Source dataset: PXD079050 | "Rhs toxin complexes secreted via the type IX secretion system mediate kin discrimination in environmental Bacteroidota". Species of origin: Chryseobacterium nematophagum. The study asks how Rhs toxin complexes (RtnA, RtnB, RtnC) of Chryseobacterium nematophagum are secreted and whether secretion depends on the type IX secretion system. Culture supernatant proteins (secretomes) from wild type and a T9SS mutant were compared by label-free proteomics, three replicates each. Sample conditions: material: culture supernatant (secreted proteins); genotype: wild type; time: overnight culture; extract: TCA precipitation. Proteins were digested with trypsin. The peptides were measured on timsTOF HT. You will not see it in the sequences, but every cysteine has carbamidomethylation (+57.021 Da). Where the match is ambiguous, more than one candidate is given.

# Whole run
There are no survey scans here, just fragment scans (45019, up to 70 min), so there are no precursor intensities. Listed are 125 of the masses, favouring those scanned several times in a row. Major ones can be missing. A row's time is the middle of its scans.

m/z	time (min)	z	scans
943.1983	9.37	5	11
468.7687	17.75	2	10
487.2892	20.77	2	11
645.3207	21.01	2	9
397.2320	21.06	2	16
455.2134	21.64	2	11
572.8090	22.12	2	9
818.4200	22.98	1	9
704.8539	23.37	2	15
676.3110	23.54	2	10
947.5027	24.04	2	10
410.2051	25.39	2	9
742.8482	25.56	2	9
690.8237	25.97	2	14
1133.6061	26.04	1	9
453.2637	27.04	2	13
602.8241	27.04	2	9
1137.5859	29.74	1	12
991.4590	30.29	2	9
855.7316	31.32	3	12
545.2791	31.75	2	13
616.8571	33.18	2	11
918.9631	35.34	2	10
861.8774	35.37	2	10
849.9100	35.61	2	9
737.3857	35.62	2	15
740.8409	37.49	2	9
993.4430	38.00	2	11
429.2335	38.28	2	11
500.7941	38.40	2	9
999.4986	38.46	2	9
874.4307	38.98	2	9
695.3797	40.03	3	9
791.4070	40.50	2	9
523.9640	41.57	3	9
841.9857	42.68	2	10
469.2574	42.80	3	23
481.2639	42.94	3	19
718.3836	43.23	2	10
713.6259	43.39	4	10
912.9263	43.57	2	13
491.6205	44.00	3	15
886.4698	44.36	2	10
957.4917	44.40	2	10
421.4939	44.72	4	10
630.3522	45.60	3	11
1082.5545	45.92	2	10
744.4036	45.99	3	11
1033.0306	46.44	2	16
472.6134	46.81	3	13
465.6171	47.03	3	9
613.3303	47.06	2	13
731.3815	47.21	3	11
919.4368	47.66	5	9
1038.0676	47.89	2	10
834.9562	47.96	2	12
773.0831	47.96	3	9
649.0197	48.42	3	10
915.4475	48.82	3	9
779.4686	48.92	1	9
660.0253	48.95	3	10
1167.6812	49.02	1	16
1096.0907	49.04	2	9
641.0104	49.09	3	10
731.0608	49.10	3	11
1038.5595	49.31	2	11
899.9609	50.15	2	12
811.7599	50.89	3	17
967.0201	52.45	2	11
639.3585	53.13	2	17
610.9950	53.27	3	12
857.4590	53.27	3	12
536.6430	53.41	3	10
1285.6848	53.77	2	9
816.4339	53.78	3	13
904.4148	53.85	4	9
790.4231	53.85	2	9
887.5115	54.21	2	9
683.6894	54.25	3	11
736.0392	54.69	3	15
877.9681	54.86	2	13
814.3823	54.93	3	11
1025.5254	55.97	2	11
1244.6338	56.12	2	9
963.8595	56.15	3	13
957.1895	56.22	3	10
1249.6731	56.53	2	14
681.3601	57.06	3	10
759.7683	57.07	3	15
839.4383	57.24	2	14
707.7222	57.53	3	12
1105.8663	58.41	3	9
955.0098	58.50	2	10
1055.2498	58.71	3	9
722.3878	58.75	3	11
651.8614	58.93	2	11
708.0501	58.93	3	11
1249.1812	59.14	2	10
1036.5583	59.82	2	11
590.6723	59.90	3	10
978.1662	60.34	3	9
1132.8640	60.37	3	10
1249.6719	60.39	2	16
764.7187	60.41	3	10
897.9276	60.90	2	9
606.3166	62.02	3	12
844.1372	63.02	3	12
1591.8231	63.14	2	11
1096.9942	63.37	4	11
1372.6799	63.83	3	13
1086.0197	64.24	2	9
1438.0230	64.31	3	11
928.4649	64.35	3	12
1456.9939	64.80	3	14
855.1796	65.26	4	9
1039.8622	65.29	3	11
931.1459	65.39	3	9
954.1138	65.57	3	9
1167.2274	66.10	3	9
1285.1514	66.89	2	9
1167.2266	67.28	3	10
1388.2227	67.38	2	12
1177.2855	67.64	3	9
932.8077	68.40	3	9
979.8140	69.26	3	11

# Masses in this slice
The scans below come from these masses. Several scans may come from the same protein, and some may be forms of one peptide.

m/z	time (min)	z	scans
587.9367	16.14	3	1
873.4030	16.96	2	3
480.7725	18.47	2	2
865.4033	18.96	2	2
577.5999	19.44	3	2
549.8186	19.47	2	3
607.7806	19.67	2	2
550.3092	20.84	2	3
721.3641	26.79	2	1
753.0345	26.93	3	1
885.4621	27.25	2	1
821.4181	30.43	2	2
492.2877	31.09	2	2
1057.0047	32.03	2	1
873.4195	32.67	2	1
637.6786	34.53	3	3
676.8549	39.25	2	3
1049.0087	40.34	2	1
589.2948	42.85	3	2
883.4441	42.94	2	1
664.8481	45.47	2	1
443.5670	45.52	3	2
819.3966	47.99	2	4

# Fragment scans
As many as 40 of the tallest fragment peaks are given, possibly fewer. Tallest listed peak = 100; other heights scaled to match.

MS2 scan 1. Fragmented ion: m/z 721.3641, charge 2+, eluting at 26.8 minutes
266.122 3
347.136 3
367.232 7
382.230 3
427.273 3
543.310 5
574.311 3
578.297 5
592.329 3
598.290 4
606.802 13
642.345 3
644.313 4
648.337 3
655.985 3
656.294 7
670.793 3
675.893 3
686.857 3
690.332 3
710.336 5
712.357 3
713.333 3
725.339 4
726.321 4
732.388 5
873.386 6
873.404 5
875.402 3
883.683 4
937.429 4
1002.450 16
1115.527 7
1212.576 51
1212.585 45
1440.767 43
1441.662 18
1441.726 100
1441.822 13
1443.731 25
Ions assigned: 598.290 y10-17^2, 606.802 y10^2, 710.336 y6, 712.357 p-18^2, 732.388 b6, 873.404 y7, 1002.450 y8, 1115.527 y9, 1212.576 y10, 1441.726 p
Candidate sequences: {"TKPLEYGYVDEK": "good, 90%"}

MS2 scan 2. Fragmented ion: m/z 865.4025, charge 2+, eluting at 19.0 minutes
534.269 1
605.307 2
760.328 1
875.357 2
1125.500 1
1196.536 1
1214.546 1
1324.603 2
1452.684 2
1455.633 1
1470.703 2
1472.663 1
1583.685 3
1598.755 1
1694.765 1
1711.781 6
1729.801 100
Ions assigned: 534.269 y4, 605.307 y5, 760.328 b6, 875.357 b7, 1125.500 b9, 1196.536 b10, 1214.546 y10, 1324.603 b11, 1452.684 y12-18, 1455.633 b12, 1470.703 y12, 1583.685 b13, 1598.755 y13, 1729.801 p
Candidate sequences: {"MQQKEDDHLAQMQK": "firm, 99%"}

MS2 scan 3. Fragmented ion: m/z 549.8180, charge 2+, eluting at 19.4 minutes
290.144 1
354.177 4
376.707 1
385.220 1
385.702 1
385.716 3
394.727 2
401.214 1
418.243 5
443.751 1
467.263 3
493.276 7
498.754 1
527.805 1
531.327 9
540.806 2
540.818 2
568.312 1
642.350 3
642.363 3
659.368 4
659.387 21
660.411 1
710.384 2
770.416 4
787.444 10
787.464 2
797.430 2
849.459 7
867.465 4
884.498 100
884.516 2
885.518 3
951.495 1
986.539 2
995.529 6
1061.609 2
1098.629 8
Ions assigned: 290.144 y2, 354.177 internal PQQ, 385.220 y6-18^2, 385.716 y6-17^2, 401.214 y3-17, 418.243 y3, 467.263 internal PQQI, 493.276 y8^2, 531.327 y4, 568.312 b5, 642.363 y5-17, 659.387 y5, 710.384 internal PQQIKD, 770.416 y6-17, 787.444 y6, 867.465 y7-17, 884.498 y7, 1098.629 p
Candidate sequences: {"LTPQQIKDR": "firm, 99%"}

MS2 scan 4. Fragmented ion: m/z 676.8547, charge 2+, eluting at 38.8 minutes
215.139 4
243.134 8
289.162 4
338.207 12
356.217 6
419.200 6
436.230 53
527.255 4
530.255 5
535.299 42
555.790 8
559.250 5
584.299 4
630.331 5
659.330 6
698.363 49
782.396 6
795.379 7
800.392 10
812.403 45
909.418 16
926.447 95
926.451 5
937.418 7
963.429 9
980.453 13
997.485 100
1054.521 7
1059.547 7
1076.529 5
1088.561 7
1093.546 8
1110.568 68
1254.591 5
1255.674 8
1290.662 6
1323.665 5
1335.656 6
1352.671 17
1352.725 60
Ions assigned: 215.139 a2, 243.134 b2, 289.162 y2, 338.207 b3-18, 356.217 b3, 419.200 y3-17, 436.230 y3, 535.299 y4, 555.790 y9^2, 698.363 y5, 795.379 y6-17, 800.392 b7-18, 812.403 y6, 909.418 y7-17, 926.447 y7, 980.453 y8-17, 997.485 y8, 1093.546 y9-17, 1110.568 y9
Candidate sequences: {"EILANNYVFNR": "firm, 99%"}

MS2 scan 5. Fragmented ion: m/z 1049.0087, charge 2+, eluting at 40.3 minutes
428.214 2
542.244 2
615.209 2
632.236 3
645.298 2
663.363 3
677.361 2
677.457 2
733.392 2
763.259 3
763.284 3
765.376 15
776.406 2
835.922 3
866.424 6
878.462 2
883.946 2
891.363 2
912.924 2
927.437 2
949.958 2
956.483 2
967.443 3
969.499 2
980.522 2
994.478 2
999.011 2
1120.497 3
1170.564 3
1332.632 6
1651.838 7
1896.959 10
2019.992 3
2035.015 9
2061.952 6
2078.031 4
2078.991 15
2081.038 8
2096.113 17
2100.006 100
Ions assigned: 615.209 b6-17, 632.236 b6, 733.392 y12^2, 763.284 b7, 765.376 y6, 866.424 y7, 883.946 y15^2, 891.363 b8, 967.443 b17-17^2, 1332.632 b12, 1651.838 y14
Candidate sequences: {"AQMDADMKNILTPEQYTK": "good, 90%"}

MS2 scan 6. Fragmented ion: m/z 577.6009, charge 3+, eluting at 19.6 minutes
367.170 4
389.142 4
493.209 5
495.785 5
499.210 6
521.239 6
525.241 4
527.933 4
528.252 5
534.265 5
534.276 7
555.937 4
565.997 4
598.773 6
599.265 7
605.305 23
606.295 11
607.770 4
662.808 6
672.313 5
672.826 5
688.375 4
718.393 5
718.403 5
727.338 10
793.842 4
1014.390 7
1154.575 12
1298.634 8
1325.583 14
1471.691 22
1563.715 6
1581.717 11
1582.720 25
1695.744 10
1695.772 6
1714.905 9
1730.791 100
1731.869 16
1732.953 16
Ions assigned: 389.142 b3, 534.265 y4, 598.773 y10-18^2, 599.265 b10^2, 605.305 y5, 607.770 y10^2, 662.808 y11-18^2, 718.393 y6, 727.338 y12-18^2, 1325.583 b11, 1471.691 y12, 1581.717 y13-18, 1582.720 y13-17, 1730.791 p
Candidate sequences: {"MQQ[Deamidated]KEDDHLAQMQK": "tentative, 45%", "MQ[Deamidated]QKEDDHLAQMQK": "speculative, 35%", "MQQKEDDHLAQMQK isolated at M+1": "speculative, 5%"}

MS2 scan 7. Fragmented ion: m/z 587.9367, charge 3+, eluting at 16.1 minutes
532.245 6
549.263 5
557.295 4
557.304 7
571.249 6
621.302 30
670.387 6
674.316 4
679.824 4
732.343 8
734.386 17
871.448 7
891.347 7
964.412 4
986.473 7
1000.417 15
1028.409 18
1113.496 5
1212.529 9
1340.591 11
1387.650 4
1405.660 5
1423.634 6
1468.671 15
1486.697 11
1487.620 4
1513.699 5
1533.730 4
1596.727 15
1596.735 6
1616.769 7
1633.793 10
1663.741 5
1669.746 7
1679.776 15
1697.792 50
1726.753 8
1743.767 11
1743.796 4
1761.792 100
Ions assigned: 557.304 y5-64, 571.249 b9^2, 621.302 y5, 670.387 y6-64, 679.824 y11^2, 734.386 y6, 871.448 y7, 891.347 b7, 964.412 b8-64, 986.473 y8, 1000.417 a8, 1028.409 b8, 1212.529 b10, 1340.591 b11, 1423.634 b12-64, 1468.671 y12-18, 1486.697 y12, 1487.620 b12, 1596.735 y13-18, 1761.792 p
Candidate sequences: {"M[Oxidation]QQKEDDHLAQM[Oxidation]QK": "firm, 99%"}

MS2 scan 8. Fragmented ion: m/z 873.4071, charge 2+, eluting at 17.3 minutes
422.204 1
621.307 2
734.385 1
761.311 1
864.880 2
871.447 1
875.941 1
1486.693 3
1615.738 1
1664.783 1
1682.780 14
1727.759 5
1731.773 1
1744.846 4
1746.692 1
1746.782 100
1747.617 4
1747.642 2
Compared with scan 7, this peptide measures about 15.99 Da lighter. Shared peaks include that scan's y5, y6, y7 and y12.
Ions assigned: 422.204 y3, 621.307 y5, 734.385 y6, 864.880 p-17^2, 871.447 y7, 1486.693 y12
Candidate sequences: {"MQQKEDDHLAQM[Oxidation]QK": "good, 90%"}

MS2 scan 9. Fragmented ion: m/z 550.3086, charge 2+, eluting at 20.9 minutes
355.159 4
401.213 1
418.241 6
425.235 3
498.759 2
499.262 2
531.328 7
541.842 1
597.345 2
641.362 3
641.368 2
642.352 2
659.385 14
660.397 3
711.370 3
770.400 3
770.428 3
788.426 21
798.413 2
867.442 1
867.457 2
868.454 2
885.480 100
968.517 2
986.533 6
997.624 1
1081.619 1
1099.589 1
Relative to scan 3, the neutral mass is about 0.98 Da heavier. Shared peaks include that scan's y3, y4 and y5. Shifted by that mass: that scan's y6 to 788.426, y7 to 885.480.
Ions assigned: 355.159 internal PQ[Deamidated]Q, 401.213 y3-17, 418.241 y3, 531.328 y4, 641.368 y5-18, 642.352 y5-17, 659.385 y5, 711.370 internal PQ[Deamidated]QIKD, 770.428 y6-18, 788.426 y6, 867.457 y7-18, 868.454 y7-17, 885.480 y7, 968.517 y8-18, 986.533 y8
Candidate sequences: {"LTPQ[Deamidated]QIKDR": "firm, 99%"}

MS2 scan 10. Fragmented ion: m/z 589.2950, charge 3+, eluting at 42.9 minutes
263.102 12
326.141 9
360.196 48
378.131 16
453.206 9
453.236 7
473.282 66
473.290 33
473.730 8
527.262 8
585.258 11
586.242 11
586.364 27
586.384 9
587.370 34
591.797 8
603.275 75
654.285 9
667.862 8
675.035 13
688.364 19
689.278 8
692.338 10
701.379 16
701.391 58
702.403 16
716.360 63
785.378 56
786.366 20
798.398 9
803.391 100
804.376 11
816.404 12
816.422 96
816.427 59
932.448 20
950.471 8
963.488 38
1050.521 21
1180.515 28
Ions assigned: 263.102 internal FD, 360.196 y3, 378.131 internal FDD, 473.282 y4, 473.730 y8-17^2, 585.258 b6-18, 586.242 b6-17, 586.364 y5, 603.275 b6, 688.364 a7, 701.391 y6, 716.360 b7, 785.378 b8-18, 786.366 b8-17, 798.398 y7-18, 803.391 b8, 816.422 y7, 932.448 b9-18, 950.471 b9, 963.488 y8, 1050.521 y9, 1180.515 b11
Candidate sequences: {"KNSSADLSFDDLINAR": "firm, 99%"}

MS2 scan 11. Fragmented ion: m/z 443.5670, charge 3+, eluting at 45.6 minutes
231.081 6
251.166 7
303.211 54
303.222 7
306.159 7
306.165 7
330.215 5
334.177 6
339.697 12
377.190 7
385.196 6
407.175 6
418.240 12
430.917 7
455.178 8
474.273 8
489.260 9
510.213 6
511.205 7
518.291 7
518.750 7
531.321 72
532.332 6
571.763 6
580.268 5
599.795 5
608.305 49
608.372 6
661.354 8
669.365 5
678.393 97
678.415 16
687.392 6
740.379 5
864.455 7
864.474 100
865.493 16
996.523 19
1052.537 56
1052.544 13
Ions assigned: 303.211 y2, 334.177 b3, 339.697 y5^2, 418.240 y3, 489.260 y7-18^2, 531.321 y4, 599.795 y9-17^2, 608.305 y9^2, 661.354 y5-17, 678.393 y5, 864.474 y6, 1052.537 y8
Candidate sequences: {"IYGMWFIDKR": "firm, 99%"}

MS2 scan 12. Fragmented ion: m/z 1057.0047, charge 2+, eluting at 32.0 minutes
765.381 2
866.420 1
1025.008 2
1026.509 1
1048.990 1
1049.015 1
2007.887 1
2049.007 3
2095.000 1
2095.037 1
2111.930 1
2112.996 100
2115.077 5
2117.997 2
Ions assigned: 765.381 y6, 866.420 y7, 1025.008 p-64^2, 2112.996 p
Candidate sequences: {"AQMDADM[Oxidation]KNILTPEQYTK": "speculative, 30%", "AQM[Oxidation]DADMKNILTPEQYTK": "speculative, 30%", "something unlisted": "tentative, 40%"}

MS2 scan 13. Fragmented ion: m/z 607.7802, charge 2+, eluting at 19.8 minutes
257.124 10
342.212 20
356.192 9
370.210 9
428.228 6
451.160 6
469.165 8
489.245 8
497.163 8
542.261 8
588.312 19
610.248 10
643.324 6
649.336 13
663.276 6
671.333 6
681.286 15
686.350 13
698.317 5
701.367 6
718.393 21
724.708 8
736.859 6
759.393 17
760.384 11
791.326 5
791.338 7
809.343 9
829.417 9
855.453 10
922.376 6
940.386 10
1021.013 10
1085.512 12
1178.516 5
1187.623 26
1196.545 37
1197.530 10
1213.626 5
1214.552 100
Compared with scan 2, this peptide measures about 515.24 Da lighter. Moved by the same mass: that scan's b9 to 610.248 (b5 here), b10 to 681.286 (b6 here), b11 to 809.343 (b7 here), b12 to 940.386 (b8 here).
Ions assigned: 428.228 y7^2, 469.165 a4, 497.163 b4, 610.248 b5, 663.276 b6-18, 681.286 b6, 701.367 y6-17, 718.393 y6, 791.326 b7-18, 809.343 b7, 855.453 y7, 922.376 b8-18, 940.386 b8, 1085.512 y9, 1214.552 p
Candidate sequences: {"EDDHLAQMQK": "firm, 99%"}

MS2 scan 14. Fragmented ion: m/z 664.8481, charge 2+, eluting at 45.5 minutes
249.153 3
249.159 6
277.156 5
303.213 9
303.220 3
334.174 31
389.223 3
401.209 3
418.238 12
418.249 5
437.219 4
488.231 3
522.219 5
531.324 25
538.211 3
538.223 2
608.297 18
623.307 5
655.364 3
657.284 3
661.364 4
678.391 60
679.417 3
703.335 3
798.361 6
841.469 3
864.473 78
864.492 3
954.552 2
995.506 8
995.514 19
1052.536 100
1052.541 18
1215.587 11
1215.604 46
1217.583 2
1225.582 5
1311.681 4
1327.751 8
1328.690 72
The same neutral mass as scan 11, in a different charge state and at about the same time. Recurring here: that scan's b3, y2, y3, y4, y5, y6, y8 and y9^2.
Ions assigned: 249.159 a2, 277.156 b2, 303.213 y2, 334.174 b3, 401.209 y3-17, 418.238 y3, 522.219 internal GMWF, 531.324 y4, 538.211 internal YGMW, 608.297 y9^2, 661.364 y5-17, 678.391 y5, 798.361 b6, 864.473 y6, 995.514 y7, 1052.536 y8, 1215.604 y9
Candidate sequences: {"IYGMWFIDKR": "firm, 99%"}

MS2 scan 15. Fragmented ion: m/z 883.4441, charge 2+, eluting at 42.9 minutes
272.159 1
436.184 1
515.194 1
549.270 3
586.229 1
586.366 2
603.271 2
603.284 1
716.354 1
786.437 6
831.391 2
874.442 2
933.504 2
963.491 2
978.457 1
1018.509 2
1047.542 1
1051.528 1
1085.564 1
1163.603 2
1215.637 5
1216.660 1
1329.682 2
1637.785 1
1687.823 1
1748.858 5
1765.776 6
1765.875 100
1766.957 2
Same neutral mass as scan 10, in a different charge state and at about the same time. Recurring here: scan 10's b6, b7, y5 and y8.
Ions assigned: 586.366 y5, 603.271 b6, 716.354 b7, 874.442 p-18^2, 963.491 y8, 1163.603 y10, 1637.785 y15, 1765.875 p
Candidate sequences: {"KNSSADLSFDDLINAR": "good, 90%"}

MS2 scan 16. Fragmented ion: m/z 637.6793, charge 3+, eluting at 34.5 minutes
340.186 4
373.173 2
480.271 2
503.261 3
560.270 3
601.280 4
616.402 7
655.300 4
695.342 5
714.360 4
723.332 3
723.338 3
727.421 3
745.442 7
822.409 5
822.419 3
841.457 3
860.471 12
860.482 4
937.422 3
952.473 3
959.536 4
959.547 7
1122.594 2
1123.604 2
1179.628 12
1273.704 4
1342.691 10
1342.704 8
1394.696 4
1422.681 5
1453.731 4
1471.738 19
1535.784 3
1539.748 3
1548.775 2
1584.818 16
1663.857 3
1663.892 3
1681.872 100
Compared with scan 1, the neutral mass is about 469.30 Da heavier. Moved by the same mass: that scan's y6 to 1179.628 (y10 here), y7 to 1342.691 (y11 here), y8 to 1471.738 (y12 here), y9 to 1584.818 (y13 here), y10 to 1681.872 (y14 here).
Ions assigned: 340.186 internal PLE, 373.173 internal DEK, 480.271 y8^2, 560.270 internal PLEYG, 616.402 y5, 723.332 internal PLEYGY, 727.421 y6-18, 745.442 y6, 860.471 y7, 952.473 b8, 959.536 y8, 1122.594 y9, 1123.604 y9+i, 1179.628 y10, 1342.691 y11, 1453.731 y12-18, 1471.738 y12, 1584.818 y13, 1663.857 y14-18, 1681.872 y14
Candidate sequences: {"TKPLEYGYVDEKDILK": "firm, 99%"}

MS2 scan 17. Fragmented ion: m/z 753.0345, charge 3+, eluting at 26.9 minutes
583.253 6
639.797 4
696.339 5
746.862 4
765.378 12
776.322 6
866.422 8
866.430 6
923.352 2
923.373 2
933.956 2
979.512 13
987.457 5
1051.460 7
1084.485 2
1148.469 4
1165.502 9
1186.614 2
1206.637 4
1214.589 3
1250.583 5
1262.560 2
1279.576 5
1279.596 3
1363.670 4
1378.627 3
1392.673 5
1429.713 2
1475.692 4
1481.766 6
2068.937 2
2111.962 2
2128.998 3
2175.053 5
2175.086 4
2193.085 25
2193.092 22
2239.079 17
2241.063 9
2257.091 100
Against scan 5, the neutral mass is about 160.08 Da heavier. The peaks in common include scan 5's y6 and y7. Moved by the same mass: scan 5's b7 to 923.352 (b8 here), b8 to 1051.460 (b9 here).
Ions assigned: 583.253 b10^2, 639.797 b11^2, 696.339 b12^2, 746.862 b13^2, 765.378 y6, 776.322 b7, 866.422 y7, 923.352 b8, 979.512 y8, 987.457 b9-64, 1051.460 b9, 1148.469 b10-17, 1165.502 b10, 1206.637 y10, 1214.589 b11-64, 1475.692 b13-17, 1481.766 y12, 2111.962 y18-17, 2128.998 y18, 2257.091 p
Candidate sequences: {"KAQM[Oxidation]DADM[Oxidation]KNILTPEQYTK": "good, 90%"}

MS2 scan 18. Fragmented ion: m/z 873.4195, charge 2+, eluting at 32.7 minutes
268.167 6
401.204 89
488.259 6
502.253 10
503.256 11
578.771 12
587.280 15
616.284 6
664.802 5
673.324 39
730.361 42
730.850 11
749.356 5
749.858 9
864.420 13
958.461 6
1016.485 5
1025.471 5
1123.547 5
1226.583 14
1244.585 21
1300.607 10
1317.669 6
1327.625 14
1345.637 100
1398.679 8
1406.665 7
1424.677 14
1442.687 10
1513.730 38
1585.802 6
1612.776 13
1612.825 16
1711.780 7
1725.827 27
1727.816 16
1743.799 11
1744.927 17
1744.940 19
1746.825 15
Ions assigned: 268.167 internal PAV, 401.204 y4, 502.253 y5, 578.771 b11-17^2, 587.280 b11^2, 664.802 b13-17^2, 673.324 b13^2, 730.361 b7, 864.420 p-18^2, 958.461 b9, 1016.485 y10, 1226.583 b12-18, 1244.585 b12, 1327.625 b13-18, 1345.637 b13, 1424.677 b14-18, 1442.687 b14, 1513.730 b15, 1612.776 b16
Candidate sequences: {"RGTVMNAPMNTATPAVN[Deamidated]": "firm, 98%"}

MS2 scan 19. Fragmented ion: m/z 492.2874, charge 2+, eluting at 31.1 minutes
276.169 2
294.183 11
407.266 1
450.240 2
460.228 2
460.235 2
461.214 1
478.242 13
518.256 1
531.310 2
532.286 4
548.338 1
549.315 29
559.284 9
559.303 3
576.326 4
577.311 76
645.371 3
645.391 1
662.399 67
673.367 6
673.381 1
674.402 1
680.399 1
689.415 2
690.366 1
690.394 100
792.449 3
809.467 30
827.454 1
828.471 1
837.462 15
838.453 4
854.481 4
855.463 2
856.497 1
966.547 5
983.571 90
Ions assigned: 276.169 y2-18, 294.183 y2, 407.266 y3, 460.228 b4-18, 461.214 b4-17, 478.242 b4, 549.315 a5, 559.303 b5-18, 577.311 b5, 662.399 a6, 673.367 b6-17, 680.399 y6, 690.394 b6, 809.467 a7, 837.462 b7, 983.571 p
Candidate sequences: {"RFSSVIFK": "firm, 99%"}

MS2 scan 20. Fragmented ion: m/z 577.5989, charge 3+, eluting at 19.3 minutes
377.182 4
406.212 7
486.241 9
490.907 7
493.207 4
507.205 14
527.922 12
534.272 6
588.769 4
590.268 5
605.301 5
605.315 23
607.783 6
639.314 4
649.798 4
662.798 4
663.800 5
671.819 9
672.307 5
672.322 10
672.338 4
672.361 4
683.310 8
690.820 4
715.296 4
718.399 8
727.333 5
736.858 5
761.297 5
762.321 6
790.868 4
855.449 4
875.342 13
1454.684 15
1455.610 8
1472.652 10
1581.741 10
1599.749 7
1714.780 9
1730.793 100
Relative to scan 2, the neutral mass is about 0.98 Da heavier. Shared peaks include that scan's y4 and y5. Shifted by that mass: scan 2's y13 to 1599.749.
Ions assigned: 406.212 y3, 490.907 y12^3, 507.205 b8^2, 534.272 y4, 590.268 b10-18^2, 605.301 y5, 607.783 y10^2, 671.819 y11^2, 672.322 y11^2+i, 718.399 y6, 727.333 y12-17^2, 855.449 y7, 1581.741 y13-18, 1599.749 y13, 1730.793 p
Candidate sequences: {"MQ[Deamidated]QKEDDHLAQMQK": "tentative, 60%", "MQQ[Deamidated]KEDDHLAQMQK": "speculative, 30%"}

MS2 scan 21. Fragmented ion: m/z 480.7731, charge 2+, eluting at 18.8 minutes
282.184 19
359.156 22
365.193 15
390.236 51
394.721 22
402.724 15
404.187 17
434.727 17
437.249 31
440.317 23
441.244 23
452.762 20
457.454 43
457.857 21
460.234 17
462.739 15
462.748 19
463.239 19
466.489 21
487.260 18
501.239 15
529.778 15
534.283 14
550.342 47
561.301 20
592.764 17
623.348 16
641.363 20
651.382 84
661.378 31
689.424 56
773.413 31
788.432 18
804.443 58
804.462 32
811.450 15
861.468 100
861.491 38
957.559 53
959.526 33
Ions assigned: 359.156 b4, 390.236 y3, 402.724 y7^2, 689.424 y6, 804.443 y7, 861.468 y8
Candidate sequences: {"VGDSLVDKK": "firm, 99%"}

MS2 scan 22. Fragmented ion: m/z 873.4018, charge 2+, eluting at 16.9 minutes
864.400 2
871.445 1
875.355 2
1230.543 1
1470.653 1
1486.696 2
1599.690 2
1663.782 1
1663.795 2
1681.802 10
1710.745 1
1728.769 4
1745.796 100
Compared with scan 7, the neutral mass is about 16.00 Da lighter. Recurring here: scan 7's y7 and y12. Moved by the same mass: scan 7's b7 to 875.355.
Ions assigned: 864.400 p-18^2, 871.445 y7, 875.355 b7, 1230.543 y10, 1486.696 y12, 1599.690 b13, 1745.796 p
Candidate sequences: {"MQQKEDDHLAQM[Oxidation]QK": "good, 90%"}

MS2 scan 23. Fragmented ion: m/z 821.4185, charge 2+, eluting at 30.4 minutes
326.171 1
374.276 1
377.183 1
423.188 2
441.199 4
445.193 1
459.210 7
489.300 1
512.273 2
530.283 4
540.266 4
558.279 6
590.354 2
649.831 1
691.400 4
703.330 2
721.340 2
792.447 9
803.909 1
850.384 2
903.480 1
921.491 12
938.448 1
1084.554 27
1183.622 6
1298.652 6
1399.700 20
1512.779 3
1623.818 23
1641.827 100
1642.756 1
Ions assigned: 326.171 b3-18, 374.276 y3, 441.199 b4-18, 459.210 b4, 489.300 y4, 530.283 a5, 540.266 b5-18, 558.279 b5, 590.354 y5, 649.831 y11^2, 691.400 y6, 703.330 b6-18, 721.340 b6, 792.447 y7, 850.384 b7, 903.480 y8-18, 921.491 y8, 1084.554 y9, 1183.622 y10, 1298.652 y11, 1399.700 y12, 1512.779 y13, 1641.827 p
Candidate sequences: {"ELTDVYETTTDKVK": "firm, 99%"}

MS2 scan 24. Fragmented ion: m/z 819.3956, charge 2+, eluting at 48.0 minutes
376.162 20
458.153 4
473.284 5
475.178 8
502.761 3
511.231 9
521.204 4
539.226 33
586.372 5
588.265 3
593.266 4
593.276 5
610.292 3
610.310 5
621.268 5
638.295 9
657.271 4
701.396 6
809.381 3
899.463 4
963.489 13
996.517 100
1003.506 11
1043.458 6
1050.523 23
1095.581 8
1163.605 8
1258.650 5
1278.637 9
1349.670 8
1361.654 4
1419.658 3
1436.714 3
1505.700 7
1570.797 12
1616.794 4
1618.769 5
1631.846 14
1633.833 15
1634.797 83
Relative to scan 10, the neutral mass is about 128.09 Da lighter. Recurring here: scan 10's y4, y5, y6, y8 and y9. Shifted by that mass: that scan's b6 to 475.178 (b5 here), b7 to 588.265 (b6 here).
Ions assigned: 458.153 b5-17, 473.284 y4, 475.178 b5, 586.372 y5, 588.265 b6, 701.396 y6, 963.489 y8, 1050.523 y9, 1163.605 y10, 1278.637 y11, 1349.670 y12, 1419.658 y13-17, 1436.714 y13
Candidate sequences: {"NSSADLSFDDLINAR": "firm, 99%"}

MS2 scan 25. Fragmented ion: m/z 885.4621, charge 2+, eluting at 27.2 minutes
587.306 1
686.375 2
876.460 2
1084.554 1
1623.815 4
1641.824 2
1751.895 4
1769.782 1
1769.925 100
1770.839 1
Against scan 23, the neutral mass is about 128.09 Da heavier. The peaks in common include that scan's y9. Shifted by that mass: that scan's b4 to 587.306 (b5 here), b5 to 686.375 (b6 here).
Ions assigned: 587.306 b5, 686.375 b6, 876.460 p-18^2, 1084.554 y9, 1623.815 b14, 1641.824 y14, 1769.925 p
Candidate sequences: {"KELTDVYETTTDKVK": "good, 90%"}

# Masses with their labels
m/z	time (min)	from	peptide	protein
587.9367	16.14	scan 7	M[Oxidation]QQKEDDHLAQM[Oxidation]QK	DUF4890 domain-containing protein (A0A3M7LFU1)
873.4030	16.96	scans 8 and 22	MQQKEDDHLAQM[Oxidation]QK	DUF4890 domain-containing protein (A0A3M7LFU1)
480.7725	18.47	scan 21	VGDSLVDKK	gldN
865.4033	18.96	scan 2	MQQKEDDHLAQMQK	DUF4890 domain-containing protein (A0A3M7LFU1)
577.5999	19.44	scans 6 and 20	MQ[Deamidated]QKEDDHLAQMQK (site uncertain)	DUF4890 domain-containing protein (A0A3M7LFU1)
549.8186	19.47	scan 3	LTPQQIKDR	gldN
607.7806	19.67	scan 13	EDDHLAQMQK	DUF4890 domain-containing protein (A0A3M7LFU1)
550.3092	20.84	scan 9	LTPQ[Deamidated]QIKDR	gldN
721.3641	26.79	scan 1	TKPLEYGYVDEK	gldN
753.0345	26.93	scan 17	KAQM[Oxidation]DADM[Oxidation]KNILTPEQYTK	DUF4890 domain-containing protein (A0A3M7LFU1)
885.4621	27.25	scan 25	KELTDVYETTTDKVK	gldN
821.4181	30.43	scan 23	ELTDVYETTTDKVK	gldN
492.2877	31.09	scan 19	RFSSVIFK	gldN
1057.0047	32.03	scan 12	AQMDADM[Oxidation]KNILTPEQYTK (only a guess)	DUF4890 domain-containing protein (A0A3M7LFU1), if the peptide is right
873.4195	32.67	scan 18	RGTVMNAPMNTATPAVN[Deamidated]	DUF4890 domain-containing protein (A0A3M7LFU1)
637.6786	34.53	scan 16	TKPLEYGYVDEKDILK	gldN
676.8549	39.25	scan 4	EILANNYVFNR	gldN
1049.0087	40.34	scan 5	AQMDADMKNILTPEQYTK	DUF4890 domain-containing protein (A0A3M7LFU1)
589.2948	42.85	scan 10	KNSSADLSFDDLINAR	gldN
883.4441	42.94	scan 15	KNSSADLSFDDLINAR	gldN
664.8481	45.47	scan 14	IYGMWFIDKR	gldN
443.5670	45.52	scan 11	IYGMWFIDKR	gldN
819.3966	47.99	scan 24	NSSADLSFDDLINAR	gldN

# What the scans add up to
- Scans 1, 3, 4, 9, 10, 11, 14, 15, 16, 19, 21, 23, 24 and 25: 11 peptides of Gliding motility protein GldN (gldN, A0A3M7LAE5). These scans cover residues 41-65, 125-133, 159-173, 177-186 and 236-270 of its 312 residues.
- Scans 2, 5, 6, 7, 8, 13, 17, 18, 20 and 22: 5 peptides of DUF4890 domain-containing protein (D1632_04340, A0A3M7LFU1). These scans cover residues 38-51, 96-114 and 135-151 of its 151 residues. Scan 12 may belong here too.